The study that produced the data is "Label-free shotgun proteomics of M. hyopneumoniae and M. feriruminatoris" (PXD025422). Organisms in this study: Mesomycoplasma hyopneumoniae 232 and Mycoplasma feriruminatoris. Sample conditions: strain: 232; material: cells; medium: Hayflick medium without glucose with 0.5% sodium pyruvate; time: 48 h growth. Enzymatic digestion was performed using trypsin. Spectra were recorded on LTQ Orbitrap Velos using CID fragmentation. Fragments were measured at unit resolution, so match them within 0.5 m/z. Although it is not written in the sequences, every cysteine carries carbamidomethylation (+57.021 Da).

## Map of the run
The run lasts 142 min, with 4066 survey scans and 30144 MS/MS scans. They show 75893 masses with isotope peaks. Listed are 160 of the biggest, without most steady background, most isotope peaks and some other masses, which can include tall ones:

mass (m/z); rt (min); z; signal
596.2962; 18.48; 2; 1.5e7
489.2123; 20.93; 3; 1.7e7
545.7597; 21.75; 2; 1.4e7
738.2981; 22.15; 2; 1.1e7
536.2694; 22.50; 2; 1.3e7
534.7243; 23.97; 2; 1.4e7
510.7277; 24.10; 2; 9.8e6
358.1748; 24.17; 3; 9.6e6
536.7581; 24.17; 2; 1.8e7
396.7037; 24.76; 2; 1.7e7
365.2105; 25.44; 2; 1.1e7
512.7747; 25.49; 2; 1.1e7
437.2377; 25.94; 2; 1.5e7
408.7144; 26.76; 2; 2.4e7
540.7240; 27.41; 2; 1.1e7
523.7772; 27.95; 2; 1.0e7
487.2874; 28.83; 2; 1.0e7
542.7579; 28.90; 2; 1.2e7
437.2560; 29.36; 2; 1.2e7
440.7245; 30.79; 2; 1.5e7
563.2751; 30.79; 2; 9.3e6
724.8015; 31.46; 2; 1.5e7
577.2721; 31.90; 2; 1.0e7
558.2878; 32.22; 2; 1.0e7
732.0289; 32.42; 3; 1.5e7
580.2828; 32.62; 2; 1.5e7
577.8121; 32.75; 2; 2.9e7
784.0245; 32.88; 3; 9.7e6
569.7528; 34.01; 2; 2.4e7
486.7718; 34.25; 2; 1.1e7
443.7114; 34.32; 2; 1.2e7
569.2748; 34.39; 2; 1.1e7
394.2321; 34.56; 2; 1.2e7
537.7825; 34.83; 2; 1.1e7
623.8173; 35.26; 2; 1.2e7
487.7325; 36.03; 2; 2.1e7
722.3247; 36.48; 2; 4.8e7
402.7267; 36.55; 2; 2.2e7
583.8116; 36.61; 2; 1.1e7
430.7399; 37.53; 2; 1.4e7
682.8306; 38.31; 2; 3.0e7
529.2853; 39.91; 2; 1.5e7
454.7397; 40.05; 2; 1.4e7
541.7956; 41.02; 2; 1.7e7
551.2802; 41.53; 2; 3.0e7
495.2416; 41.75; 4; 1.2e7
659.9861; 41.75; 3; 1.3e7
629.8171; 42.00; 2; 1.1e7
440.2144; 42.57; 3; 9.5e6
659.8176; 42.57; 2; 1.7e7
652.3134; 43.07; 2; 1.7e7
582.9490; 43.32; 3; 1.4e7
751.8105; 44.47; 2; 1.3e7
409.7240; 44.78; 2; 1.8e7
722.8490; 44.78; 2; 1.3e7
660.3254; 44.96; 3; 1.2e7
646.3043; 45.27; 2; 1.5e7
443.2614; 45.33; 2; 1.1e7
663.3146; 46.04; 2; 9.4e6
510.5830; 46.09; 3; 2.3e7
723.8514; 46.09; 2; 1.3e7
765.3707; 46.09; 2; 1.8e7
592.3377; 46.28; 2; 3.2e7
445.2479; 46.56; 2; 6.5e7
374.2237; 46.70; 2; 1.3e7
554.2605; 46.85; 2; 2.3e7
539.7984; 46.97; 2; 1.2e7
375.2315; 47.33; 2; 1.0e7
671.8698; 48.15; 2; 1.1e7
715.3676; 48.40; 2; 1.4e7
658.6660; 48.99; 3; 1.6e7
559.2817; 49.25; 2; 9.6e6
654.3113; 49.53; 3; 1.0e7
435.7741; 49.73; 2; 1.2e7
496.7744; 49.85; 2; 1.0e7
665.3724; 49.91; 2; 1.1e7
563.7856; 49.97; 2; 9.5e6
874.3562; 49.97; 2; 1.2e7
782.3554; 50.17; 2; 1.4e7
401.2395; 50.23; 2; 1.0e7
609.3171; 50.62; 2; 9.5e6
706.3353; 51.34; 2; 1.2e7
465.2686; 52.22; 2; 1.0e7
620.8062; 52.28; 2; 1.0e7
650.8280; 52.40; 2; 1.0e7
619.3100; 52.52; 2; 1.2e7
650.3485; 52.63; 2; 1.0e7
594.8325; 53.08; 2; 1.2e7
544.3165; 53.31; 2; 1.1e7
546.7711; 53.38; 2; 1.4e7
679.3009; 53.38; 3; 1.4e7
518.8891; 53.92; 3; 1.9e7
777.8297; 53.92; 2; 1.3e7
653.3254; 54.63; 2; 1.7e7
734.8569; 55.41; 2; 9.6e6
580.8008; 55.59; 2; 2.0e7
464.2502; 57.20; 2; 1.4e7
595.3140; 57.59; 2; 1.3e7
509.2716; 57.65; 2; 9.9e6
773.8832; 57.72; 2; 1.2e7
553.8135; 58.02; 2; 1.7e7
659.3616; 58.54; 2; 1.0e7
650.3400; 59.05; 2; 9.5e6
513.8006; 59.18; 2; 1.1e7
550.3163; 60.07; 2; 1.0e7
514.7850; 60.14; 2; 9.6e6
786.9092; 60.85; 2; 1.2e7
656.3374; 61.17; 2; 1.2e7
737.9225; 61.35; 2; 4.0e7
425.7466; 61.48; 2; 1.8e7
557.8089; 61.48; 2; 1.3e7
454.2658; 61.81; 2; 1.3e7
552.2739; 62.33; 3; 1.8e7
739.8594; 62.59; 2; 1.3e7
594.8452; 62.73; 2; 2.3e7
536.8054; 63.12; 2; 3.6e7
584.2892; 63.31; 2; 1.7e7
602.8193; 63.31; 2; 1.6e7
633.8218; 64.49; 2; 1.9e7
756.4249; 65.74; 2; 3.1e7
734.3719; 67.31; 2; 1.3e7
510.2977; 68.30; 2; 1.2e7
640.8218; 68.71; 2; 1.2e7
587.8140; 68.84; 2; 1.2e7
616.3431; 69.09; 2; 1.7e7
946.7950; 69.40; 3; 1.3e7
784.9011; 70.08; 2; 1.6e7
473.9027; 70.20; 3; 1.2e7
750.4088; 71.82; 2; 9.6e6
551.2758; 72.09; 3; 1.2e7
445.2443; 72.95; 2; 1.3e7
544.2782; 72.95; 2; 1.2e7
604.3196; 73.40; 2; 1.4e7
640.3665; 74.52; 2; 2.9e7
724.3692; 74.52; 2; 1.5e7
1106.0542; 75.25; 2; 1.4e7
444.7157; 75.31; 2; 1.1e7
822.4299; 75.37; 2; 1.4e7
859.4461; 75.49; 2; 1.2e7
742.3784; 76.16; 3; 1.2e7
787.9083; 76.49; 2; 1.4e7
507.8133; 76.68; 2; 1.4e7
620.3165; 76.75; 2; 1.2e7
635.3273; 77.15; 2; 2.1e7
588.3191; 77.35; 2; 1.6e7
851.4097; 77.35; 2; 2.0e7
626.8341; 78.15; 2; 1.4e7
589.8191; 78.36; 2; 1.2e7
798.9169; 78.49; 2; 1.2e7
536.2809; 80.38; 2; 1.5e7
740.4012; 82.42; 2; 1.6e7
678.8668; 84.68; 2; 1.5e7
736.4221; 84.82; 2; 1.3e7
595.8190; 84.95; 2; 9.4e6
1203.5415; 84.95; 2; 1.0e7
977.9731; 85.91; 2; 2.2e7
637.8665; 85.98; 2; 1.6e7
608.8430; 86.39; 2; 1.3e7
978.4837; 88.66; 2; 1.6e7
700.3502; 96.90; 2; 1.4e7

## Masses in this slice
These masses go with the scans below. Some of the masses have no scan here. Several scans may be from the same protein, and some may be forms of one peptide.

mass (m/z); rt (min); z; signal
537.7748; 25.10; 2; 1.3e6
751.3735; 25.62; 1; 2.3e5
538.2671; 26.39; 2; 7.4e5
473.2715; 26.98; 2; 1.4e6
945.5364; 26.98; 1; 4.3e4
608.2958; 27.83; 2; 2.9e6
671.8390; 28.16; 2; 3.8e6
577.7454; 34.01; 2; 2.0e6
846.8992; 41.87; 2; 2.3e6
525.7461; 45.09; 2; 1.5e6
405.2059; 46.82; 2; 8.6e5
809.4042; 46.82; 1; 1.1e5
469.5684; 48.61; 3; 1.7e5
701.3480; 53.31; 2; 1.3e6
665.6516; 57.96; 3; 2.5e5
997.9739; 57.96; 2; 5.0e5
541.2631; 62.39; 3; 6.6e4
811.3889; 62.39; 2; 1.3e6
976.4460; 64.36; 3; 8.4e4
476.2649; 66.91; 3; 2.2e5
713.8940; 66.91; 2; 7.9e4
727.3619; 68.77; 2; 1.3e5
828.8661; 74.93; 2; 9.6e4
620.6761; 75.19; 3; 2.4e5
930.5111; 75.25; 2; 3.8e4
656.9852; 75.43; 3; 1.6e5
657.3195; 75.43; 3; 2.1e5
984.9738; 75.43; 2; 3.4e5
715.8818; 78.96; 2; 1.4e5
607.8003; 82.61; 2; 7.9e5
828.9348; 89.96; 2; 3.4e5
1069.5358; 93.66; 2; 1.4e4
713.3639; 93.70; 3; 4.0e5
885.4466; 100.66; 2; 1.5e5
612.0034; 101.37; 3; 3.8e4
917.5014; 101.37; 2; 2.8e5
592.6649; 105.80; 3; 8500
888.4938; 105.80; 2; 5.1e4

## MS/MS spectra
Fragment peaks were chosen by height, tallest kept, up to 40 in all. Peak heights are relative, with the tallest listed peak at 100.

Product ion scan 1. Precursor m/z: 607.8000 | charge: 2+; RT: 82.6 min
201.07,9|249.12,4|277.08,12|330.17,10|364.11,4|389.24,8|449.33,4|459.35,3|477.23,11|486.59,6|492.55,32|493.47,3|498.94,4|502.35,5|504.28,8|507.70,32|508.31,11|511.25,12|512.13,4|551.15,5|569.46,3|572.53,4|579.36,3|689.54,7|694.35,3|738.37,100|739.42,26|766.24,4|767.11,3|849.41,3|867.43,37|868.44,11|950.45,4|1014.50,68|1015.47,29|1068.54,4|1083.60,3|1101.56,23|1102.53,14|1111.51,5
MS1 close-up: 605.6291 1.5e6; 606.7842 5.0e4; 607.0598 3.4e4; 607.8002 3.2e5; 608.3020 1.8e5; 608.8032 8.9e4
Top hit: ISFEFSDLEK
Match confidence: confident
Next best: none close
Protein: DUF1410 domain-containing protein (mhp446, Q600K9, Mesomycoplasma hyopneumoniae)
Peak annotations: b2+ at 201.07, b3-H2O+ at 330.17, y3+ at 389.24, a4+ at 449.33, b4-H2O+ at 459.35, b4+ at 477.23, y4+ at 504.28, y8++ at 507.70, b6-NH3+ at 694.35, y6+ at 738.37, y6+ iso1 at 739.42, y7-H2O+ at 849.41, y7+ at 867.43, y7+ iso1 at 868.44, y8+ at 1014.50, y8+ iso1 at 1015.47, b9+ at 1068.54, y9-H2O+ at 1083.60, y9+ at 1101.56, y9+ iso1 at 1102.53

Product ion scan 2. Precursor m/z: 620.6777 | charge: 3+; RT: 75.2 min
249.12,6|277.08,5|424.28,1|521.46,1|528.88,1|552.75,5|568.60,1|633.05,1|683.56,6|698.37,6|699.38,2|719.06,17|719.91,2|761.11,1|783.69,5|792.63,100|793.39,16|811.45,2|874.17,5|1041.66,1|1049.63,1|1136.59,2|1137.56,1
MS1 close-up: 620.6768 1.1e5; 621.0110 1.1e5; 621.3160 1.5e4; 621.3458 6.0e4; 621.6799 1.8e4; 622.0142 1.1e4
Top hit: LYFATKPEVISYSITK
Match confidence: confident
Next best: none close
Protein: DUF1410 domain-containing protein (mhp446, Q600K9, Mesomycoplasma hyopneumoniae)
Peak annotations: a2+ at 249.12, b2+ at 277.08, b3+ at 424.28, y12++ at 683.56, y6+ at 698.37, y6+ iso1 at 699.38, y13++ at 719.06, y14++ at 792.63, y7+ at 811.45, y15++ at 874.17, b9+ at 1049.63, y10+ at 1136.59, y10+ iso1 at 1137.56

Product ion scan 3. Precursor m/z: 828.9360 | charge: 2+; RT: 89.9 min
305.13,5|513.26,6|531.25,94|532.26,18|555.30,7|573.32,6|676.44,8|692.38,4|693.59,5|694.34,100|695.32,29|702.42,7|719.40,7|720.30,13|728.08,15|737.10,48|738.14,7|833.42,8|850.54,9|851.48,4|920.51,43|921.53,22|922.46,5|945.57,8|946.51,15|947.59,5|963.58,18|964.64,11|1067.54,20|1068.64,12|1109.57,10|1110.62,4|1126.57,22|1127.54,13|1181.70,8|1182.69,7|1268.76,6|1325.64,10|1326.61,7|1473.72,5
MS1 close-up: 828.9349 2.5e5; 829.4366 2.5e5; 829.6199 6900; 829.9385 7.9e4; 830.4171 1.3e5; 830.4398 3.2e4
Top hit: IAFGSNFIIYPESAK
Match confidence: confident
Next best: none close
Protein: DUF1410 domain-containing protein (mhp446, Q600K9, Mesomycoplasma hyopneumoniae)
Peak annotations: y3+ at 305.13, y5-H2O+ at 513.26, y5+ at 531.25, y5+ iso1 at 532.26, b6-NH3+ at 573.32, y6-H2O+ at 676.44, y6+ at 694.34, y6+ iso1 at 695.32, b7-H2O+ at 719.40, b7-NH3+ at 720.30, y13-H2O++ at 728.08, y13++ at 737.10, b8-NH3+ at 833.42, b8+ at 850.54, b8+ iso1 at 851.48, y8+ at 920.51, y8+ iso1 at 921.53, b9-H2O+ at 945.57, b9-NH3+ at 946.51, b9-NH3+ iso1 at 947.59, b9+ at 963.58, b9+ iso1 at 964.64, y9+ at 1067.54, y9+ iso1 at 1068.64, b10-NH3+ at 1109.57, b10-NH3+ iso1 at 1110.62, b10+ at 1126.57, b10+ iso1 at 1127.54, y10+ at 1181.70, y10+ iso1 at 1182.69, y11+ at 1268.76, y12+ at 1325.64, y12+ iso1 at 1326.61

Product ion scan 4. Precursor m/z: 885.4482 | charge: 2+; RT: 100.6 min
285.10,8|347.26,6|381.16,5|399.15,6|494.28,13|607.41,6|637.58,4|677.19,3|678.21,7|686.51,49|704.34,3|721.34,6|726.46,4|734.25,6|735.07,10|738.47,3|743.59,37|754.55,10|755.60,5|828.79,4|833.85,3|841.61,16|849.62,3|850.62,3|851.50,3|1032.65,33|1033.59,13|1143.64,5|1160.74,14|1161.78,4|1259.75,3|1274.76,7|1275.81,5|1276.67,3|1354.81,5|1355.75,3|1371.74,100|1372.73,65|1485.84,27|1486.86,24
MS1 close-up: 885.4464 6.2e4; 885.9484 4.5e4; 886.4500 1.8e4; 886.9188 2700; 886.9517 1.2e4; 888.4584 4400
Top hit: NGLNPNQYDFIFSLK
Match confidence: confident
Next best: none close
Protein: DUF1410 domain-containing protein (mhp446, Q600K9, Mesomycoplasma hyopneumoniae)
Peak annotations: b3+ at 285.10, y3+ at 347.26, b4-H2O+ at 381.16, b4+ at 399.15, y4+ at 494.28, y5+ at 607.41, y11++ at 686.51, b7-NH3+ at 721.34, b7+ at 738.47, y12++ at 743.59, y6+ at 754.55, y6+ iso1 at 755.60, y14++ at 828.79, y8+ at 1032.65, y8+ iso1 at 1033.59, y9-NH3+ at 1143.64, y9+ at 1160.74, y9+ iso1 at 1161.78, b11-NH3+ at 1259.75, y10+ at 1274.76, y10+ iso1 at 1275.81, y11-NH3+ at 1354.81, y11-NH3+ iso1 at 1355.75, y11+ at 1371.74, y11+ iso1 at 1372.73, y12+ at 1485.84, y12+ iso1 at 1486.86

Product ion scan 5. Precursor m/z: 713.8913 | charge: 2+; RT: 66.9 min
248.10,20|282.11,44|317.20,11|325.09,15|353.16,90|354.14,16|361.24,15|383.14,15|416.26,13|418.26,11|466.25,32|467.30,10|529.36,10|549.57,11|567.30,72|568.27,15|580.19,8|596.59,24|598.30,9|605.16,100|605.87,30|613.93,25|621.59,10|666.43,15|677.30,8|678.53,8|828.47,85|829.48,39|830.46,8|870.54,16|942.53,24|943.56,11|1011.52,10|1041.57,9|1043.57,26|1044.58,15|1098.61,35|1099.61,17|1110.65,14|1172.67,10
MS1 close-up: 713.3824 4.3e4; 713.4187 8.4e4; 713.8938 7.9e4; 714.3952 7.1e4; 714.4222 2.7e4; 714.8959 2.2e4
Top hit: SLQGGNGFHIVGLK
Match confidence: confident
Next best: none close
Protein: DUF1410 domain-containing protein (mhp446, Q600K9, Mesomycoplasma hyopneumoniae)
Peak annotations: y3+ at 317.20, y4+ at 416.26, y5+ at 529.36, y12++ at 613.93, y6+ at 666.43, y8+ at 870.54, b10+ at 1011.52, y10+ at 1041.57, y11+ at 1098.61, y11+ iso1 at 1099.61, b11+ at 1110.65

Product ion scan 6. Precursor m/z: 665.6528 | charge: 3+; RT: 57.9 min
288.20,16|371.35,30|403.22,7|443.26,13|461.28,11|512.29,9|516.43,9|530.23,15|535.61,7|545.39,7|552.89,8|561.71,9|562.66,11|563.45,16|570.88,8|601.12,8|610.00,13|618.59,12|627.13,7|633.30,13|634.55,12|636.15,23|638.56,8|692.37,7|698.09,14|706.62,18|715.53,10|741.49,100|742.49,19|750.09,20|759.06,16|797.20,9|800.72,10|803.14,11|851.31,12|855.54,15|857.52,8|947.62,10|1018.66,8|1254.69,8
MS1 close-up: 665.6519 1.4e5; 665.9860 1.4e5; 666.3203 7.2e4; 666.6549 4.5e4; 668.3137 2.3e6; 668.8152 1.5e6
Top hit: EFTTSGSSQNTNPQLDLR
Match confidence: confident
Next best: none close
Protein: DUF1410 domain-containing protein (mhp446, Q600K9, Mesomycoplasma hyopneumoniae)
Peak annotations: y2+ at 288.20, y6++ at 371.35, y3+ at 403.22, b4-H2O+ at 461.28, y4+ at 516.43, y9++ at 535.61, b11-H2O++ at 561.71, b11++ at 570.88, y11-H2O++ at 634.55, b7-H2O+ at 692.37, y13-H2O++ at 706.62, y13++ at 715.53, y6+ at 741.49, y6+ iso1 at 742.49, y14-H2O++ at 750.09, y14++ at 759.06, b15++ or b8+ at 797.20, y7+ at 855.54, b12+ at 1254.69

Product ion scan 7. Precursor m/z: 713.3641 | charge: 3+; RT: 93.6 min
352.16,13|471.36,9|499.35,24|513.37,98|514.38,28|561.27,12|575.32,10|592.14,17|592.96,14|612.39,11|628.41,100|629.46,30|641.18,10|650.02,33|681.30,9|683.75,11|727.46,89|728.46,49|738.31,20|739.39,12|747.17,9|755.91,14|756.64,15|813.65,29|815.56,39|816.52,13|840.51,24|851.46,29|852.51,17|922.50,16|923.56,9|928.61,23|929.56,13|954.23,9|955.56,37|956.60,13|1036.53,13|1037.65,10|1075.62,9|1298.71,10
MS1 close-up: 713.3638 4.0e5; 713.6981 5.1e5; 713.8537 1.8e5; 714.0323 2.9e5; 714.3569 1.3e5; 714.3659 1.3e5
Top hit: KDETTYIANFDIVDPLAGR
Match confidence: confident
Next best: none close
Protein: DUF1410 domain-containing protein (mhp446, Q600K9, Mesomycoplasma hyopneumoniae)
Peak annotations: y5+ at 513.37, y5+ iso1 at 514.38, b5+ at 575.32, b10++ at 592.14, y6+ at 628.41, y6+ iso1 at 629.46, b11++ at 650.02, y7+ at 727.46, y7+ iso1 at 728.46, b6+ at 738.31, b6+ iso1 at 739.39, b13++ at 755.91, b14++ at 813.65, y8+ at 840.51, b7+ at 851.46, b7+ iso1 at 852.51, b8+ at 922.50, b8+ iso1 at 923.56, b17++ at 954.23, y9+ at 955.56, y9+ iso1 at 956.60, b9+ at 1036.53, b9+ iso1 at 1037.65, b11+ at 1298.71

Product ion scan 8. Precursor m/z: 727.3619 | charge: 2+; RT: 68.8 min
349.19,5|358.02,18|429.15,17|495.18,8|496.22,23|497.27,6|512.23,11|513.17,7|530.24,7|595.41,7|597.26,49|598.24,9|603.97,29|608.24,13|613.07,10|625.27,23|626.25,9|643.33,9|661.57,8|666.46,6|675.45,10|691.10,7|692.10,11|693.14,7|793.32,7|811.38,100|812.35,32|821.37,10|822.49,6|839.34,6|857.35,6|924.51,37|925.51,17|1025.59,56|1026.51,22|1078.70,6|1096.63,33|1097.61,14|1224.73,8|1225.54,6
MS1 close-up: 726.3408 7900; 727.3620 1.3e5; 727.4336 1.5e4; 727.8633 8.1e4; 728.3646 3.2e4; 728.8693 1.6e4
Top hit: NDQATITLTFDSK
Match confidence: confident
Next best: none close
Protein: DUF1410 domain-containing protein (mhp446, Q600K9, Mesomycoplasma hyopneumoniae)
Peak annotations: y3+ at 349.19, b3+ at 358.02, b4+ at 429.15, y4+ at 496.22, y4+ iso1 at 497.27, b5-H2O+ at 512.23, b5+ at 530.24, y5+ at 597.26, y5+ iso1 at 598.24, y11-H2O++ at 603.97, y11++ at 613.07, b6-H2O+ at 625.27, b6+ at 643.33, y7-H2O+ at 793.32, y7+ at 811.38, y7+ iso1 at 812.35, b8-H2O+ at 839.34, b8+ at 857.35, y8+ at 924.51, y8+ iso1 at 925.51, y9+ at 1025.59, y9+ iso1 at 1026.51, y10-H2O+ at 1078.70, y10+ at 1096.63, y10+ iso1 at 1097.61, y11+ at 1224.73, y11+ iso1 at 1225.54

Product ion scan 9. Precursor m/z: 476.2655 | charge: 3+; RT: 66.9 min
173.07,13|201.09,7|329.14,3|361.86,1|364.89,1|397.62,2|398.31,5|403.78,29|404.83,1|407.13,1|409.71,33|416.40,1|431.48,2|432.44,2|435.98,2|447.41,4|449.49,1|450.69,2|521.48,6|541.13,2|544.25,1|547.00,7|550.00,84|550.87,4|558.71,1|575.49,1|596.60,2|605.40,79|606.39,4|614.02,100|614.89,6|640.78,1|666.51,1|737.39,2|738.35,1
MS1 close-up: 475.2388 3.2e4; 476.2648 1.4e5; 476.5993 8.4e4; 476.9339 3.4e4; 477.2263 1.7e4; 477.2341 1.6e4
Top hit: SLQGGNGFHIVGLK
Match confidence: confident
Next best: none close
Protein: DUF1410 domain-containing protein (mhp446, Q600K9, Mesomycoplasma hyopneumoniae)
Peak annotations: a2+ at 173.07, b2+ at 201.09, b3+ at 329.14, y12+++ at 409.71, y8++ at 435.98, y13+++ at 447.41, y10++ at 521.48, b11-H2O++ at 547.00, y11++ at 550.00, y12++ at 614.02

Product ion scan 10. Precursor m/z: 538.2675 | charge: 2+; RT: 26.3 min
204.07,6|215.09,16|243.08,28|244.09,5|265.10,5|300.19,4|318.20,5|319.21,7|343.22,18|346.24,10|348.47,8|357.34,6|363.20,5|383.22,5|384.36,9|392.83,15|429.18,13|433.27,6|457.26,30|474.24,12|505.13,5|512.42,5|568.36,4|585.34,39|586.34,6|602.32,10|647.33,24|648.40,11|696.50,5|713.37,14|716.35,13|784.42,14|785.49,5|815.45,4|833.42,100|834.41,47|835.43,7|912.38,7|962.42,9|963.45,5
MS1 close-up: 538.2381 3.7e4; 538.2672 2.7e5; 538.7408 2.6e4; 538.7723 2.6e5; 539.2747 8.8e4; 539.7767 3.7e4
Top hit: IEGEITNN[+0.9840]GK
Match confidence: likely
Next best: IEGEITN[+0.9840]NGK (unlikely)
Too few site-determining ions to place the modification firmly.
Protein: DUF1410 domain-containing protein (mhp446, Q600K9, Mesomycoplasma hyopneumoniae)
Peak annotations (first sequence): y2+ at 204.07, a2+ at 215.09, b2+ at 243.08, b3+ at 300.19, y3+ at 319.21, b4+ at 429.18, y4+ at 433.27, y6+ at 647.33, y6+ iso1 at 648.40, y8-H2O+ at 815.45, y8+ at 833.42, y8+ iso1 at 834.41, b9-NH3+ at 912.38, y9+ at 962.42, y9+ iso1 at 963.45

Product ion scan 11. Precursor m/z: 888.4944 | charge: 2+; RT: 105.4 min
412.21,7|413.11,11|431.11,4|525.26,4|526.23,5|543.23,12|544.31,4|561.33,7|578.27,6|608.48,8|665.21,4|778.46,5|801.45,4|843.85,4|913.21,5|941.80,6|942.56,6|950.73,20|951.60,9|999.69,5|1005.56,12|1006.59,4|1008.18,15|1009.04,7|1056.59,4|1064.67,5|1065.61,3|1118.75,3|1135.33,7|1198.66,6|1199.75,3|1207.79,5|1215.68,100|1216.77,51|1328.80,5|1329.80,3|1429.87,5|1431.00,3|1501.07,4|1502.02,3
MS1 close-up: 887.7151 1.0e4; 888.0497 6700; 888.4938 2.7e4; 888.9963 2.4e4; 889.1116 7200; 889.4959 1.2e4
Top hit: QFATLPIINSIQQFR
Match confidence: confident
Next best: none close
Protein: DUF1410 domain-containing protein (mhp446, Q600K9, Mesomycoplasma hyopneumoniae)
Peak annotations: b4-NH3+ at 431.11, b5-H2O+ at 543.23, y4+ at 578.27, y10++ at 608.48, y6+ at 778.46, y8+ at 1005.56, y8+ iso1 at 1006.59, y9+ at 1118.75, y10+ at 1215.68, y10+ iso1 at 1216.77, y11+ at 1328.80, y11+ iso1 at 1329.80, y12+ at 1429.87, y12+ iso1 at 1431.00

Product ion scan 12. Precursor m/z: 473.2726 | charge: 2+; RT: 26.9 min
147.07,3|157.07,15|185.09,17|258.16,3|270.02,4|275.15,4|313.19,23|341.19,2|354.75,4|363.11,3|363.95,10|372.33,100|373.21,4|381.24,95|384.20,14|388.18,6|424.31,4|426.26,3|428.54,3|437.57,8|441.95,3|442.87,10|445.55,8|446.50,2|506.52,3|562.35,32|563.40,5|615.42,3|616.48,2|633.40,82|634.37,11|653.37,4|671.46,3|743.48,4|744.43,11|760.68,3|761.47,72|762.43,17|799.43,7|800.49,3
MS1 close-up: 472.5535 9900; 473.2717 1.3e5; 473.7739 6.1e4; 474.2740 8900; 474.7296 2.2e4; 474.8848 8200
Top hit: AIQASSIQK
Match confidence: confident
Next best: none close
Protein: DUF1410 domain-containing protein (mhp446, Q600K9, Mesomycoplasma hyopneumoniae)
Peak annotations: y1+ at 147.07, a2+ at 157.07, b2+ at 185.09, y2-NH3+ at 258.16, y2+ at 275.15, b3+ at 313.19, y7-H2O++ at 372.33, y7++ at 381.24, b4+ at 384.20, y3+ at 388.18, y8++ at 437.57, y5+ at 562.35, y5+ iso1 at 563.40, y6-H2O+ at 615.42, y6+ at 633.40, y6+ iso1 at 634.37, b7-H2O+ at 653.37, b7+ at 671.46, y7-H2O+ at 743.48, y7-NH3+ at 744.43, y7+ at 761.47, y7+ iso1 at 762.43, b8+ at 799.43, b8+ iso1 at 800.49

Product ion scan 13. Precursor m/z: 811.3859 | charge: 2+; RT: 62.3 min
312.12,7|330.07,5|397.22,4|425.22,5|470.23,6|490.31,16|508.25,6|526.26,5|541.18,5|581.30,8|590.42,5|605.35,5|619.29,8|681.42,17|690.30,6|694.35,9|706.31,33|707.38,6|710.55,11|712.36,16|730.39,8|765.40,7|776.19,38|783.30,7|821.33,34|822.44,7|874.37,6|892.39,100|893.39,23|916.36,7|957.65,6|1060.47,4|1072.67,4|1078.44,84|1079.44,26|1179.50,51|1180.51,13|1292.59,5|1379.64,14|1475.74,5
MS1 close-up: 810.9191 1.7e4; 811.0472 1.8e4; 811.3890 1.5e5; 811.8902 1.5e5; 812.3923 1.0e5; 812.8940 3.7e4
Top hit: LESLTWADSESQQK
Match confidence: confident
Next best: none close
Protein: DUF1410 domain-containing protein (mhp446, Q600K9, Mesomycoplasma hyopneumoniae)
Peak annotations: b3-H2O+ at 312.12, b3+ at 330.07, b4-H2O+ at 425.22, y4+ at 490.31, b5-H2O+ at 526.26, y10-H2O++ at 581.30, y10++ at 590.42, y5+ at 619.29, y12-H2O++ at 681.42, y12++ at 690.30, y6+ at 706.31, y6+ iso1 at 707.38, b6-H2O+ at 712.36, b6+ at 730.39, b7-H2O+ at 783.30, y7+ at 821.33, y7+ iso1 at 822.44, y8-H2O+ at 874.37, y8+ at 892.39, y8+ iso1 at 893.39, b8+ at 916.36, y9-H2O+ at 1060.47, y9+ at 1078.44, y9+ iso1 at 1079.44, y10+ at 1179.50, y10+ iso1 at 1180.51, y11+ at 1292.59, y12+ at 1379.64, b13+ at 1475.74

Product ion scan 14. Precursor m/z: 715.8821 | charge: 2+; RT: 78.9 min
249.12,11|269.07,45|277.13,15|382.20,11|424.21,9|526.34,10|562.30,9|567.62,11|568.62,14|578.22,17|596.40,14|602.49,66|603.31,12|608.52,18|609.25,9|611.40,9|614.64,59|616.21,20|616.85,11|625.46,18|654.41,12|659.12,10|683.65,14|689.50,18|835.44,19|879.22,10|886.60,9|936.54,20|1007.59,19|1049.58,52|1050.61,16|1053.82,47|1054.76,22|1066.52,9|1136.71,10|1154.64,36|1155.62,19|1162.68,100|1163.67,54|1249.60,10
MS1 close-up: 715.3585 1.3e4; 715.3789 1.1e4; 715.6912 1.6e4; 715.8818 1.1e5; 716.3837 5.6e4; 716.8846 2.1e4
Against scan 2, the neutral mass is about 429.26 Da lighter. The peaks in common include that scan's b2+, b3+ and b9+. Moved by the same mass: that scan's y6+ to 269.07 (y2+ here), y7+ to 382.20 (y3+ here).
Top hit: LYFATKPEVISY
Match confidence: confident
Next best: none close
Protein: DUF1410 domain-containing protein (mhp446, Q600K9, Mesomycoplasma hyopneumoniae)
Peak annotations: a2+ at 249.12, y2+ at 269.07, b2+ at 277.13, y3+ at 382.20, b3+ at 424.21, b5-H2O+ or y10++ at 578.22, b5+ at 596.40, b11++ at 625.46, y7+ at 835.44, y8+ at 936.54, y9+ at 1007.59, b9+ at 1049.58, b9+ iso1 at 1050.61, y10-H2O+ at 1136.71, y10+ at 1154.64, y10+ iso1 at 1155.62, b10+ at 1162.68, b10+ iso1 at 1163.67, b11+ at 1249.60

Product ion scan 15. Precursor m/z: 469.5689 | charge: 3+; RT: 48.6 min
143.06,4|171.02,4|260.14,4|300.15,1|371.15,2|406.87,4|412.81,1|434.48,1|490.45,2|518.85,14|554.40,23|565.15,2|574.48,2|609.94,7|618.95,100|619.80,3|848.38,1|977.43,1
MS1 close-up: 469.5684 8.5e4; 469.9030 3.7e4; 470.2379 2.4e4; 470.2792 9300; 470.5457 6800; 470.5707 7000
Top hit: GIEAGGFEDRDIK
Match confidence: probable
Next best: none close
Protein: DUF1410 domain-containing protein (mhp446, Q600K9, Mesomycoplasma hyopneumoniae)
Peak annotations: a2+ at 143.06, b2+ at 171.02, y2+ at 260.14, b3+ at 300.15, b4+ at 371.15, y9++ at 518.85, y10++ at 554.40, b11++ at 574.48, y11-H2O++ at 609.94, y11++ at 618.95

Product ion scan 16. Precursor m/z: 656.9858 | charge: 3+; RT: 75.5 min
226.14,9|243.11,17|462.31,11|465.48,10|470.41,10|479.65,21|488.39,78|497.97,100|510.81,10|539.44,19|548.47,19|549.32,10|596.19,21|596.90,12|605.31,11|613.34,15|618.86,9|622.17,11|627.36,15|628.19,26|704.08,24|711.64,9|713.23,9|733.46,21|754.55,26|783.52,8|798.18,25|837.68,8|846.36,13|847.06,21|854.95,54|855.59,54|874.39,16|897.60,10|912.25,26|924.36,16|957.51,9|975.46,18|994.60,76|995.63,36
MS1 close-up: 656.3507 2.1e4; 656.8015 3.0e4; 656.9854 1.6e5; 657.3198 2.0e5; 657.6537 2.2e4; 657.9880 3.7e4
Top hit: NQNSTSQNTPNFSAFAIK
Match confidence: probable
Next best: none close
Protein: DUF1410 domain-containing protein (mhp446, Q600K9, Mesomycoplasma hyopneumoniae)
Peak annotations: b2-NH3+ at 226.14, b2+ at 243.11, b9++ at 488.39, y9++ at 497.97, y10++ at 548.47, y11++ at 605.31, y13-H2O++ at 704.08, y13++ at 713.23, y7+ at 783.52, b16-H2O++ or a8+ at 846.36, b16++ at 855.59, b8+ at 874.39, y8+ at 897.60, b17++ at 912.25, b9+ at 975.46, y9+ at 994.60, y9+ iso1 at 995.63

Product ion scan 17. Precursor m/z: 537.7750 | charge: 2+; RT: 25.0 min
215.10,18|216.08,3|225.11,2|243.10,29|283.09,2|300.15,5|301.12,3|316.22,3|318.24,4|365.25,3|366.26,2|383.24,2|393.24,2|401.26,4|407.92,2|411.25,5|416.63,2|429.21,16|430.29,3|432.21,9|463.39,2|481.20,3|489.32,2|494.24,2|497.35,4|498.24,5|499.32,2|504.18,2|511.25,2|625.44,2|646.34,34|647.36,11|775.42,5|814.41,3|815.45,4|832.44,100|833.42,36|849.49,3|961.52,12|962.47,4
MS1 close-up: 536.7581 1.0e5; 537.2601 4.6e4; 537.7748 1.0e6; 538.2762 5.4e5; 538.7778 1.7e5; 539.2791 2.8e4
Top hit: IEGEITNNGK
Match confidence: confident
Next best: none close
Protein: DUF1410 domain-containing protein (mhp446, Q600K9, Mesomycoplasma hyopneumoniae)
Peak annotations: a2+ at 215.10, b2-H2O+ at 225.11, b2+ at 243.10, y3+ at 318.24, a4+ at 401.26, b4-H2O+ at 411.25, y8++ at 416.63, b4+ at 429.21, b4+ iso1 at 430.29, y4+ at 432.21, y9++ at 481.20, b6-H2O+ at 625.44, y6+ at 646.34, y6+ iso1 at 647.36, y7+ at 775.42, y8-H2O+ at 814.41, y8-NH3+ at 815.45, y8+ at 832.44, y8+ iso1 at 833.42, y9+ at 961.52, y9+ iso1 at 962.47

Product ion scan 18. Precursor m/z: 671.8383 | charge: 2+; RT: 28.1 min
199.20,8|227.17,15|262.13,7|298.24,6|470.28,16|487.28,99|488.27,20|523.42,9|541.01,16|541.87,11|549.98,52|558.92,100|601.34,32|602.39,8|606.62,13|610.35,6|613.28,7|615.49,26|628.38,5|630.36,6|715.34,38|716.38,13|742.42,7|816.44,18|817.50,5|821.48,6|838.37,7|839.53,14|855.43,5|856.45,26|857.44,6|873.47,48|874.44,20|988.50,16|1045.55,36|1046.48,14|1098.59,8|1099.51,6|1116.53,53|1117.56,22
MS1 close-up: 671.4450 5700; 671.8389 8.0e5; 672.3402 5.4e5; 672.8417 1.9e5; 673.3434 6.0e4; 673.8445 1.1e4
Top hit: ILAGDGTNNPQSR
Match confidence: confident
Next best: none close
Protein: DUF1410 domain-containing protein (mhp446, Q600K9, Mesomycoplasma hyopneumoniae)
Peak annotations: a2+ at 199.20, b2+ at 227.17, y2+ at 262.13, b3+ at 298.24, b5+ at 470.28, y4+ at 487.28, y4+ iso1 at 488.27, y10++ at 523.42, y11-H2O++ at 549.98, y11++ at 558.92, y5+ at 601.34, y5+ iso1 at 602.39, b7-H2O+ at 610.35, y12++ at 615.49, b7+ at 628.38, y6+ at 715.34, y6+ iso1 at 716.38, b8+ at 742.42, y7+ at 816.44, y7+ iso1 at 817.50, b9-H2O+ at 838.37, y8-H2O+ at 855.43, b9+ at 856.45, b9+ iso1 at 857.44, y8+ at 873.47, y8+ iso1 at 874.44, y9+ at 988.50, y10+ at 1045.55, y10+ iso1 at 1046.48, y11-H2O+ at 1098.59, y11+ at 1116.53, y11+ iso1 at 1117.56

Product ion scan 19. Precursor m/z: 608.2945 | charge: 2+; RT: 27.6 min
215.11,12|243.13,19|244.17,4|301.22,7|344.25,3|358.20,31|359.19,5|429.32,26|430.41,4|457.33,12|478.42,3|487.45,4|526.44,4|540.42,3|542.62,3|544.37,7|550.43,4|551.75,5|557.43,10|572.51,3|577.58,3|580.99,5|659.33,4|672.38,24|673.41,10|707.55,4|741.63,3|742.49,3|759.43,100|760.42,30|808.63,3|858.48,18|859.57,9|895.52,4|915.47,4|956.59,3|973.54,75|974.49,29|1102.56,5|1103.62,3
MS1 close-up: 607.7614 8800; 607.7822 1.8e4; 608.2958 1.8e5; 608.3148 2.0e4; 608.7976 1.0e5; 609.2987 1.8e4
Top hit: IEDVSDQQGPK
Match confidence: confident
Next best: none close
Protein: DUF1410 domain-containing protein (mhp446, Q600K9, Mesomycoplasma hyopneumoniae)
Peak annotations: a2+ at 215.11, b2+ at 243.13, y3+ at 301.22, b3+ at 358.20, b3+ iso1 at 359.19, y4+ at 429.32, y4+ iso1 at 430.41, b4+ at 457.33, y9++ at 487.45, b5-H2O+ at 526.44, y5-NH3+ at 540.42, b5+ at 544.37, y10++ at 551.75, y5+ at 557.43, b6+ at 659.33, y6+ at 672.38, y6+ iso1 at 673.41, y7-NH3+ at 742.49, y7+ at 759.43, y7+ iso1 at 760.42, y8+ at 858.48, y8+ iso1 at 859.57, b8+ at 915.47, y9+ at 973.54, y9+ iso1 at 974.49, y10+ at 1102.56, y10+ iso1 at 1103.62

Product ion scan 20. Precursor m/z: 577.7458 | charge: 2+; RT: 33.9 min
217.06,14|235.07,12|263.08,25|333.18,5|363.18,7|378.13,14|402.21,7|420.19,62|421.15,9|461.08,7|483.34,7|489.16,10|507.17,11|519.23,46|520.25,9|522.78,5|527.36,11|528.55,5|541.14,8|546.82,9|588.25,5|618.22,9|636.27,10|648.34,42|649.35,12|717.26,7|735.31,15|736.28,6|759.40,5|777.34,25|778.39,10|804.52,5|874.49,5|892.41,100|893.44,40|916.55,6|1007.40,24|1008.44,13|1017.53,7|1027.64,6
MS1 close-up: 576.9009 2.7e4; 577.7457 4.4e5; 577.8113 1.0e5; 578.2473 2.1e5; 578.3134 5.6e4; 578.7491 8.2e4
Top hit: FDDEEVGSEK
Match confidence: confident
Next best: none close
Protein: DUF1410 domain-containing protein (mhp446, Q600K9, Mesomycoplasma hyopneumoniae)
Peak annotations: a2+ at 235.07, b2+ at 263.08, y3+ at 363.18, b3+ at 378.13, y4-H2O+ at 402.21, y4+ at 420.19, y4+ iso1 at 421.15, b4-H2O+ at 489.16, b4+ at 507.17, y5+ at 519.23, y5+ iso1 at 520.25, b5-H2O+ at 618.22, b5+ at 636.27, y6+ at 648.34, y6+ iso1 at 649.35, b6-H2O+ at 717.26, b6+ at 735.31, b6+ iso1 at 736.28, y7-H2O+ at 759.40, y7+ at 777.34, y7+ iso1 at 778.39, y8-H2O+ at 874.49, y8+ at 892.41, y8+ iso1 at 893.44, y9+ at 1007.40

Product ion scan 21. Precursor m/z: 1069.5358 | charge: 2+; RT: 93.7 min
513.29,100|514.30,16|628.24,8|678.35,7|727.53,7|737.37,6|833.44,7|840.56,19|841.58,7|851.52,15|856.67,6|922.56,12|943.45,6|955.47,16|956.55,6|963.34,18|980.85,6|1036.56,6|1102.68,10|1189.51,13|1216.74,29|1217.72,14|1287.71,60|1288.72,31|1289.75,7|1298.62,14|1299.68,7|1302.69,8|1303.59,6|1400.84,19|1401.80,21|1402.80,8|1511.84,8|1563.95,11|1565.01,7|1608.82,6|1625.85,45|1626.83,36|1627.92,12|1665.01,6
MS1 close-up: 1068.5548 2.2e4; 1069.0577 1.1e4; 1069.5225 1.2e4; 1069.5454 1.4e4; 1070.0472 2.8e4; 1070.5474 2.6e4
Same neutral mass as scan 7, at another charge and at about the same time. Shared peaks include that scan's b7+, b8+, b9+, b11+, y5+, y7+, y8+ and y9+.
Top hit: KDETTYIANFDIVDPLAGR
Match confidence: probable
Next best: none close
Protein: DUF1410 domain-containing protein (mhp446, Q600K9, Mesomycoplasma hyopneumoniae)
Peak annotations: y5+ at 513.29, y5+ iso1 at 514.30, y7+ at 727.53, b7-H2O+ at 833.44, y8+ at 840.56, y8+ iso1 at 841.58, b7+ at 851.52, b8+ at 922.56, y9+ at 955.47, y9+ iso1 at 956.55, b9+ at 1036.56, y10+ at 1102.68, y11+ at 1216.74, y11+ iso1 at 1217.72, y12+ at 1287.71, y12+ iso1 at 1288.72, b11+ at 1298.62, b11+ iso1 at 1299.68, y13+ at 1400.84, y13+ iso1 at 1401.80, y14+ at 1563.95, y14+ iso1 at 1565.01, b14-NH3+ at 1608.82, b14+ at 1625.85, b14+ iso1 at 1626.83, y15+ at 1665.01

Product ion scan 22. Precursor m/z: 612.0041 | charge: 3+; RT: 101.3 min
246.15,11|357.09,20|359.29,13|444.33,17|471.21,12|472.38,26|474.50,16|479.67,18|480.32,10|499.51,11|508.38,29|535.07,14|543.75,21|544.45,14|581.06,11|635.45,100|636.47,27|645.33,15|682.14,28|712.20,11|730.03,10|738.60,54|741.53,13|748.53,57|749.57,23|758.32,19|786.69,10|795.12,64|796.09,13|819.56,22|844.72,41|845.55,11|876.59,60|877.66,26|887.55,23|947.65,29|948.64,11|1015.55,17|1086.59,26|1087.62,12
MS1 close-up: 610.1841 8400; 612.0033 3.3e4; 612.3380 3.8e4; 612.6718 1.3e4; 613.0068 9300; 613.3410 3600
Top hit: LDNSSQLEAGALYLLVK
Match confidence: confident
Next best: none close
Protein: DUF1410 domain-containing protein (mhp446, Q600K9, Mesomycoplasma hyopneumoniae)
Peak annotations: y2+ at 246.15, y3+ at 359.29, b8++ at 444.33, y4+ at 472.38, y9++ at 474.50, b9++ at 479.67, b10-H2O++ at 499.51, b10++ at 508.38, b11++ at 543.75, y5+ at 635.45, y5+ iso1 at 636.47, b6+ at 645.33, b13++ at 682.14, b14++ at 738.60, y6+ at 748.53, y6+ iso1 at 749.57, b7+ at 758.32, b15++ at 795.12, y7+ at 819.56, b16++ at 844.72, y8+ at 876.59, y8+ iso1 at 877.66, b8+ at 887.55, y9+ at 947.65, y9+ iso1 at 948.64, b10+ at 1015.55, b11+ at 1086.59, b11+ iso1 at 1087.62

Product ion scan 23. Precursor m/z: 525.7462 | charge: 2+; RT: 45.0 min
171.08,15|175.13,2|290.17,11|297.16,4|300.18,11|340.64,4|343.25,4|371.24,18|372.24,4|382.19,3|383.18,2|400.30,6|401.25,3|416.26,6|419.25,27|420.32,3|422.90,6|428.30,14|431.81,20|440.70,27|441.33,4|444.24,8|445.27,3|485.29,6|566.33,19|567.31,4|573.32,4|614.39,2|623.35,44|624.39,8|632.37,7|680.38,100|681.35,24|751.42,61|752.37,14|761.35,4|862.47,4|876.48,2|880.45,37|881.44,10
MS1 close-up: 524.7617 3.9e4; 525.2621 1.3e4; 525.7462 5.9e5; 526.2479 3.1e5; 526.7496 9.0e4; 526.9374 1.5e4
Relative to scan 15, this peptide measures about 356.21 Da lighter. Shared peaks include that scan's b2+, b3+ and b4+. Moved by the same mass, divided by the ion's charge: scan 15's y9++ to 340.64 (y6++ here), y11++ to 440.70 (y8++ here).
Top hit: GIEAGGFEDR
Match confidence: confident
Next best: none close
Protein: DUF1410 domain-containing protein (mhp446, Q600K9, Mesomycoplasma hyopneumoniae)
Peak annotations: b2+ at 171.08, y1+ at 175.13, y2+ at 290.17, b3+ at 300.18, y6++ at 340.64, a4+ at 343.25, b4+ at 371.24, b4+ iso1 at 372.24, a5+ at 400.30, y3+ at 419.25, y3+ iso1 at 420.32, b5+ at 428.30, y8-H2O++ at 431.81, y8++ at 440.70, b6+ at 485.29, y4+ at 566.33, y4+ iso1 at 567.31, b7-H2O+ at 614.39, y5+ at 623.35, y5+ iso1 at 624.39, b7+ at 632.37, y6+ at 680.38, y6+ iso1 at 681.35, y7+ at 751.42, y7+ iso1 at 752.37, b8+ at 761.35, y8-H2O+ at 862.47, b9+ at 876.48, y8+ at 880.45, y8+ iso1 at 881.44

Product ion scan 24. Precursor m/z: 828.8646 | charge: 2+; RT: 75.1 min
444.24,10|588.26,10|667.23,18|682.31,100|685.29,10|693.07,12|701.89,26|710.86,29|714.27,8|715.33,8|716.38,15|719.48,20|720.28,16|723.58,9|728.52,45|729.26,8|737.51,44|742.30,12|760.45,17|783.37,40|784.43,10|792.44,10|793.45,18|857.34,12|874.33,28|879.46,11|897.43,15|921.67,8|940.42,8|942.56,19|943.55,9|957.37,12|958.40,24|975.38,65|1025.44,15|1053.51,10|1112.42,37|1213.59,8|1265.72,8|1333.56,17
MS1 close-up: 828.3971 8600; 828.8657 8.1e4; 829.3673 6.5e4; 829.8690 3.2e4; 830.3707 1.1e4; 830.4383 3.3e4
Against scan 16, this peptide measures about 312.22 Da lighter. Recurring here: that scan's b8+ and b9+. Moved by the same mass: that scan's y9+ to 682.31 (y6+ here).
Top hit: NQNSTSQNTPNFSAF
Match confidence: confident
Next best: none close
Protein: DUF1410 domain-containing protein (mhp446, Q600K9, Mesomycoplasma hyopneumoniae)
Peak annotations: b4+ at 444.24, y6+ at 682.31, b7-H2O+ at 742.30, y7+ at 783.37, y7+ iso1 at 784.43, b8-NH3+ at 857.34, b8+ at 874.33, y8-H2O+ at 879.46, y8+ at 897.43, b9-H2O+ at 957.37, b9-NH3+ at 958.40, b9+ at 975.38, y9+ at 1025.44, y10+ at 1112.42, y11+ at 1213.59, b12+ at 1333.56

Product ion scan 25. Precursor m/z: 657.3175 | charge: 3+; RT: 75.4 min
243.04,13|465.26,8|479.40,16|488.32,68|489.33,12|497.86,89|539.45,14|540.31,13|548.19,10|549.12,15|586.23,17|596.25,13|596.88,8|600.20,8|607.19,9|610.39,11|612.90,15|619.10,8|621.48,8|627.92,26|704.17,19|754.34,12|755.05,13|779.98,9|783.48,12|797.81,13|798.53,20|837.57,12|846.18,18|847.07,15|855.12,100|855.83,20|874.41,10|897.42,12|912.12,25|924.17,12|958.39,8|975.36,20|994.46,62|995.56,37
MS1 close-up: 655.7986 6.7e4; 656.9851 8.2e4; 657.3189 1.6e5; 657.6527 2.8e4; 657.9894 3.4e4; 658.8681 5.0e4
Top hit: NQNSTSQNTPNFSAFAIK via the M+1 peak
Match confidence: probable
Next best: none close
Protein: DUF1410 domain-containing protein (mhp446, Q600K9, Mesomycoplasma hyopneumoniae)
Peak annotations: b2+ at 243.04, b9-H2O++ at 479.40, b9++ at 488.32, y9++ at 497.86, y10++ at 548.19, y14-H2O++ at 754.34, y7+ at 783.48, b16++ or y16-H2O++ at 855.12, b8+ at 874.41, y8+ at 897.42, b17++ at 912.12, b9+ at 975.36, y9+ at 994.46, y9+ iso1 at 995.56

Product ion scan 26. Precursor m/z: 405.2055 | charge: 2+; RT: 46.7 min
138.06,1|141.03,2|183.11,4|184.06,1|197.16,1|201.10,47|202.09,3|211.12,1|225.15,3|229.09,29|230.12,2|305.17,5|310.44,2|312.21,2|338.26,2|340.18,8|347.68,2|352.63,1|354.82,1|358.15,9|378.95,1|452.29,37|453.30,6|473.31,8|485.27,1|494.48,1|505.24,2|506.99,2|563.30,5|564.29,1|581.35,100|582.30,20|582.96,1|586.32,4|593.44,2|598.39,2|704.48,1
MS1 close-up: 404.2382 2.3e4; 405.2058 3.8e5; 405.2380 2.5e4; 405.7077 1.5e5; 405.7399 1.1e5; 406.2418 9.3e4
Top hit: DLEFSAK
Match confidence: confident
Next best: none close
Protein: DUF1410 domain-containing protein (mhp446, Q600K9, Mesomycoplasma hyopneumoniae)
Peak annotations: a2+ at 201.10, b2+ at 229.09, y3+ at 305.17, b3-H2O+ at 340.18, y6++ at 347.68, b3+ at 358.15, y4+ at 452.29, y4+ iso1 at 453.30, y5-H2O+ at 563.30, y5+ at 581.35, y5+ iso1 at 582.30

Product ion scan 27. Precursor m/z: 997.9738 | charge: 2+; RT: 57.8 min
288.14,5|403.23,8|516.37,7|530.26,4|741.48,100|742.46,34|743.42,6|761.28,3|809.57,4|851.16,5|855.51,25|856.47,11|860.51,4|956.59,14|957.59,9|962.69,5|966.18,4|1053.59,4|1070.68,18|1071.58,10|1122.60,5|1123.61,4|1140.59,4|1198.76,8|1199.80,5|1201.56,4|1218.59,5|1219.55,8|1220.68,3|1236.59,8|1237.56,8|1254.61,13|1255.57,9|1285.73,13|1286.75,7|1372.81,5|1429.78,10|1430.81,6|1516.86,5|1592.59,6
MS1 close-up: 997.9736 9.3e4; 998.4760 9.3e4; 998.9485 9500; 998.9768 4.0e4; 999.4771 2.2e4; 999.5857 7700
Same neutral mass as scan 6, in a different charge state and at about the same time. Recurring here: that scan's b12+, y2+, y3+, y4+, y6+ and y7+.
Top hit: EFTTSGSSQNTNPQLDLR
Match confidence: confident
Next best: none close
Protein: DUF1410 domain-containing protein (mhp446, Q600K9, Mesomycoplasma hyopneumoniae)
Peak annotations: y2+ at 288.14, y3+ at 403.23, y4+ at 516.37, y6+ at 741.48, y6+ iso1 at 742.46, y15++ at 809.57, y16-H2O++ at 851.16, y7+ at 855.51, y7+ iso1 at 856.47, y8+ at 956.59, y8+ iso1 at 957.59, y9-NH3+ at 1053.59, y9+ at 1070.68, y9+ iso1 at 1071.58, b11-H2O+ at 1122.60, b11+ at 1140.59, y10+ at 1198.76, y10+ iso1 at 1199.80, b12-H2O+ at 1236.59, b12-NH3+ at 1237.56, b12+ at 1254.61, b12+ iso1 at 1255.57, y11+ at 1285.73, y11+ iso1 at 1286.75, y12+ at 1372.81, y13+ at 1429.78, y13+ iso1 at 1430.81, y14+ at 1516.86

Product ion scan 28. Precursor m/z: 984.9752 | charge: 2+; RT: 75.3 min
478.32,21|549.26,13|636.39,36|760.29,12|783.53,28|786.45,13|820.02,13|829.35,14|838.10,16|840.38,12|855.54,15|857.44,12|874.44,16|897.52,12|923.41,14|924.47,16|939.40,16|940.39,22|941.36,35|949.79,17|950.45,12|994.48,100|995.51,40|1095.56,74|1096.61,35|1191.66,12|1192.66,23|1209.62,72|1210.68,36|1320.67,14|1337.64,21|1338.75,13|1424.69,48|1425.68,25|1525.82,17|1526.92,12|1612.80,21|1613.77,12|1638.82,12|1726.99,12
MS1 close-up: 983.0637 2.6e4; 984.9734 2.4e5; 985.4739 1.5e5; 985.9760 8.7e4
Same neutral mass as scan 16, at another charge and at about the same time. The peaks in common include that scan's b8+, y7+, y8+ and y9+.
Top hit: NQNSTSQNTPNFSAFAIK
Match confidence: confident
Next best: none close
Protein: DUF1410 domain-containing protein (mhp446, Q600K9, Mesomycoplasma hyopneumoniae)
Peak annotations: y4+ at 478.32, y5+ at 549.26, y6+ at 636.39, b7+ at 760.29, y7+ at 783.53, b8-NH3+ at 857.44, b8+ at 874.44, y8+ at 897.52, y9+ at 994.48, y9+ iso1 at 995.51, y10+ at 1095.56, y10+ iso1 at 1096.61, y11-H2O+ at 1191.66, y11-NH3+ at 1192.66, y11+ at 1209.62, y11+ iso1 at 1210.68, y12-NH3+ at 1320.67, y12+ at 1337.64, y12+ iso1 at 1338.75, y13+ at 1424.69, y13+ iso1 at 1425.68, y14+ at 1525.82, y14+ iso1 at 1526.92, y15+ at 1612.80, y15+ iso1 at 1613.77, b15+ at 1638.82, y16+ at 1726.99

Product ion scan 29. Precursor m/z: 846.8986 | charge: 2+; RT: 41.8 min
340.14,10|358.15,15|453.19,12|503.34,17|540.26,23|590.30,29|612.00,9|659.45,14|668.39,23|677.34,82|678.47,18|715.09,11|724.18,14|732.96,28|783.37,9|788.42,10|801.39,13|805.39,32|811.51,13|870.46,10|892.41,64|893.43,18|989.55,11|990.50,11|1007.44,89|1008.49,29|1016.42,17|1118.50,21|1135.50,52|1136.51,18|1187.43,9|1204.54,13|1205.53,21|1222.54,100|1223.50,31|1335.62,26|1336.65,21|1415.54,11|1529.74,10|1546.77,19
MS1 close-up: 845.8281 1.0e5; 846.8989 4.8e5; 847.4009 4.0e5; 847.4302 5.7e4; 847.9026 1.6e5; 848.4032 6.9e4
Top hit: EVELSQDSQSSNEIK
Match confidence: confident
Next best: none close
Protein: DUF1410 domain-containing protein (mhp446, Q600K9, Mesomycoplasma hyopneumoniae)
Peak annotations: b3-H2O+ at 340.14, b3+ at 358.15, b4-H2O+ at 453.19, y4+ at 503.34, b5-H2O+ at 540.26, y5+ at 590.30, y11++ at 612.00, y12-H2O++ or y6-H2O+ at 659.45, b6-H2O+ or y12++ at 668.39, y6+ at 677.34, y6+ iso1 at 678.47, y13++ at 732.96, b7-H2O+ at 783.37, y7-NH3+ at 788.42, b7+ at 801.39, y7+ at 805.39, b8-H2O+ at 870.46, y8+ at 892.41, y8+ iso1 at 893.43, y9+ at 1007.44, y9+ iso1 at 1008.49, b9+ at 1016.42, y10-NH3+ at 1118.50, y10+ at 1135.50, y10+ iso1 at 1136.51, y11-H2O+ at 1204.54, y11-NH3+ at 1205.53, y11+ at 1222.54, y11+ iso1 at 1223.50, y12+ at 1335.62, y12+ iso1 at 1336.65, b13-H2O+ at 1415.54, b14+ or y14-NH3+ at 1546.77

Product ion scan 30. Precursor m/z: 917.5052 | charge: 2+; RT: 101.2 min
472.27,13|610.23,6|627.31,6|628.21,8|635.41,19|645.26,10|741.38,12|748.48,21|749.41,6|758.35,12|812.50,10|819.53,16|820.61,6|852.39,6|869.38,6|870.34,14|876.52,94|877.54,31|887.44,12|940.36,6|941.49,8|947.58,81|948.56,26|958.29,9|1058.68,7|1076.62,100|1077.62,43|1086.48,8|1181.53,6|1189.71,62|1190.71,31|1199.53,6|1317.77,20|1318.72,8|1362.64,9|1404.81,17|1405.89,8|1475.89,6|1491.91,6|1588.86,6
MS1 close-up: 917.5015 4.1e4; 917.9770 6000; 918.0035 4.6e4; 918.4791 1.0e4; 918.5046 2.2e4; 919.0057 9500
Same neutral mass as scan 22, in a different charge state and at about the same time. The peaks in common include that scan's b8+, b11+, y4+, y5+, y6+, y7+, y8+ and y9+.
Top hit: LDNSSQLEAGALYLLVK
Match confidence: confident
Next best: none close
Protein: DUF1410 domain-containing protein (mhp446, Q600K9, Mesomycoplasma hyopneumoniae)
Peak annotations: y4+ at 472.27, b6-H2O+ at 627.31, b6-NH3+ at 628.21, y5+ at 635.41, b6+ at 645.26, b7-NH3+ at 741.38, y6+ at 748.48, y6+ iso1 at 749.41, b7+ at 758.35, y7+ at 819.53, y7+ iso1 at 820.61, b8-H2O+ at 869.38, b8-NH3+ at 870.34, y8+ at 876.52, y8+ iso1 at 877.54, b8+ at 887.44, b9-H2O+ at 940.36, b9-NH3+ at 941.49, y9+ at 947.58, y9+ iso1 at 948.56, b9+ at 958.29, y10-H2O+ at 1058.68, y10+ at 1076.62, y10+ iso1 at 1077.62, b11+ at 1086.48, b12-H2O+ at 1181.53, y11+ at 1189.71, y11+ iso1 at 1190.71, b12+ at 1199.53, y12+ at 1317.77, y12+ iso1 at 1318.72, b13+ at 1362.64, y13+ at 1404.81, y13+ iso1 at 1405.89, b14+ at 1475.89, y14+ at 1491.91

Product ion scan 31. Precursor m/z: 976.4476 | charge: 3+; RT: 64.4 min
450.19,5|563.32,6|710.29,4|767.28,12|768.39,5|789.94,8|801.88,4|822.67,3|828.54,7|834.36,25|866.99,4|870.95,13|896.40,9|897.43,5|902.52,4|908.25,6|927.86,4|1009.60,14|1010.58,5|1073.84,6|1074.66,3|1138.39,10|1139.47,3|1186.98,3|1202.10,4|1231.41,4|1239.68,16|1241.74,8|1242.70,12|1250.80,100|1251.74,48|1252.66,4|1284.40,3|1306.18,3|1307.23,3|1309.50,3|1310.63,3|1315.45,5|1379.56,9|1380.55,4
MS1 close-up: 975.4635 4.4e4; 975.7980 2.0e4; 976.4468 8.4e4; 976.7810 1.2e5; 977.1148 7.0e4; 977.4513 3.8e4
Top hit: VAEQPQEQITANEASGNEIEGFSNSQK + a sodium ion in place of a proton (+21.982 Da) (site open)
Match confidence: probable
Next best: none close
Protein: DUF1410 domain-containing protein (mhp446, Q600K9, Mesomycoplasma hyopneumoniae)
Peak annotations: y5+ at 563.32, y6+ at 710.29, y7+ at 767.28, y7+ iso1 at 768.39, y16++ at 866.99, y8+ at 896.40, y8+ iso1 at 897.43, y17++ at 902.52, y9+ or y19++ at 1009.60, y10+ or y21++ at 1138.39, y22++ at 1202.10, y23++ at 1250.80, y25++ or y13-NH3+ at 1379.56

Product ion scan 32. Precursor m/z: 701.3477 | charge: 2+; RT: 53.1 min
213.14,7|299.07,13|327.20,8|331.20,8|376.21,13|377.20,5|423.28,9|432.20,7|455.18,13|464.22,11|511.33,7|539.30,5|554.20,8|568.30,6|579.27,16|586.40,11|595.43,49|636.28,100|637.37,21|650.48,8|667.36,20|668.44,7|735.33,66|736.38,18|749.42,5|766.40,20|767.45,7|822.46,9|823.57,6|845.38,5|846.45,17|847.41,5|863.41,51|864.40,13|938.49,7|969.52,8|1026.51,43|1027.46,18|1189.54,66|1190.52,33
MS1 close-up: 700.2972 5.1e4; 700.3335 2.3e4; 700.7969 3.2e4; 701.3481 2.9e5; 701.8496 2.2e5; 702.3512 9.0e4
Top hit: LVYYQVGDSTEK
Match confidence: confident
Next best: none close
Protein: DUF1410 domain-containing protein (mhp446, Q600K9, Mesomycoplasma hyopneumoniae)
Peak annotations: b2+ at 213.14, b3+ at 376.21, y3+ at 377.20, y8-H2O++ at 423.28, y8++ at 432.20, y4+ at 464.22, a4+ at 511.33, b4+ at 539.30, y5+ at 579.27, y10-H2O++ at 586.40, y10++ at 595.43, y6+ at 636.28, y6+ iso1 at 637.37, b5-NH3+ at 650.48, b5+ at 667.36, b5+ iso1 at 668.44, y7+ at 735.33, y7+ iso1 at 736.38, b6-NH3+ at 749.42, b6+ at 766.40, b6+ iso1 at 767.45, y8-H2O+ at 845.38, y8-NH3+ at 846.45, y8-NH3+ iso1 at 847.41, y8+ at 863.41, y8+ iso1 at 864.40, b8+ at 938.49, y9+ at 1026.51, y9+ iso1 at 1027.46, y10+ at 1189.54, y10+ iso1 at 1190.52

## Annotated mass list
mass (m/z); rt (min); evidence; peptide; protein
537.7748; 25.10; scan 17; IEGEITNNGK; mhp446
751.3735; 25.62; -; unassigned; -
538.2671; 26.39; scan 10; IEGEITNN[+0.9840]GK (site uncertain); mhp446
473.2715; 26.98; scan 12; AIQASSIQK; mhp446
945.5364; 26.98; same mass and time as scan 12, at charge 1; AIQASSIQK; mhp446
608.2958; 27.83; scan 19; IEDVSDQQGPK; mhp446
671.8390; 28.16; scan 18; ILAGDGTNNPQSR; mhp446
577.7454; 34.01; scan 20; FDDEEVGSEK; mhp446
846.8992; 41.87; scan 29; EVELSQDSQSSNEIK; mhp446
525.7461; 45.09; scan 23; GIEAGGFEDR; mhp446
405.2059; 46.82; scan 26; DLEFSAK; mhp446
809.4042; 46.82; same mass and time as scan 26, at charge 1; DLEFSAK; mhp446
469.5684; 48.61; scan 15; GIEAGGFEDRDIK; mhp446
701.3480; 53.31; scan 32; LVYYQVGDSTEK; mhp446
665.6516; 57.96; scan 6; EFTTSGSSQNTNPQLDLR; mhp446
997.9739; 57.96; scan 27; EFTTSGSSQNTNPQLDLR; mhp446
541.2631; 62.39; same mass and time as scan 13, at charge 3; LESLTWADSESQQK; mhp446
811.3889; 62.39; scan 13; LESLTWADSESQQK; mhp446
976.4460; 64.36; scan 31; VAEQPQEQITANEASGNEIEGFSNSQK plus a sodium ion in place of a proton (+21.982 Da), site not determined; mhp446
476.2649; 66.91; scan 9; SLQGGNGFHIVGLK; mhp446
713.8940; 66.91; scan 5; SLQGGNGFHIVGLK; mhp446
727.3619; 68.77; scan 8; NDQATITLTFDSK; mhp446
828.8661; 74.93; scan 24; NQNSTSQNTPNFSAF; mhp446
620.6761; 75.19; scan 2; LYFATKPEVISYSITK; mhp446
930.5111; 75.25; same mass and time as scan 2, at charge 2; LYFATKPEVISYSITK; mhp446
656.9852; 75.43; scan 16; NQNSTSQNTPNFSAFAIK; mhp446
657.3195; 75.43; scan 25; NQNSTSQNTPNFSAFAIK via the M+1 peak; mhp446
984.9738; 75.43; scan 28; NQNSTSQNTPNFSAFAIK; mhp446
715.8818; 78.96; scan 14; LYFATKPEVISY; mhp446
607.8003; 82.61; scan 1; ISFEFSDLEK; mhp446
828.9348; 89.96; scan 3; IAFGSNFIIYPESAK; mhp446
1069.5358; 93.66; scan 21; KDETTYIANFDIVDPLAGR; mhp446
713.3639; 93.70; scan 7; KDETTYIANFDIVDPLAGR; mhp446
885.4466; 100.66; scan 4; NGLNPNQYDFIFSLK; mhp446
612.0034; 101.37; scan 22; LDNSSQLEAGALYLLVK; mhp446
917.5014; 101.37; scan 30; LDNSSQLEAGALYLLVK; mhp446
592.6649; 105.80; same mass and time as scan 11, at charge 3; QFATLPIINSIQQFR; mhp446
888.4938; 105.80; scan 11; QFATLPIINSIQQFR; mhp446

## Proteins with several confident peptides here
- Scans 1, 2, 3, 4, 5, 6, 7, 8, 9, 10, 11, 12, 13, 14, 15, 16, 17, 18, 19, 20, 21, 22, 23, 24, 25, 26, 27, 28, 29, 30, 31 and 32: 25 peptides of DUF1410 domain-containing protein (mhp446, Q600K9, Mesomycoplasma hyopneumoniae). These scans cover residues 1464-1490, 1562-1607, 1614-1623, 1636-1683, 1689-1708, 1714-1723, 1729-1742, 1755-1772, 1782-1806, 1817-1829, 1844-1870, 1877-1890, 1902-1910 and 1926-1955 of its 3834 residues.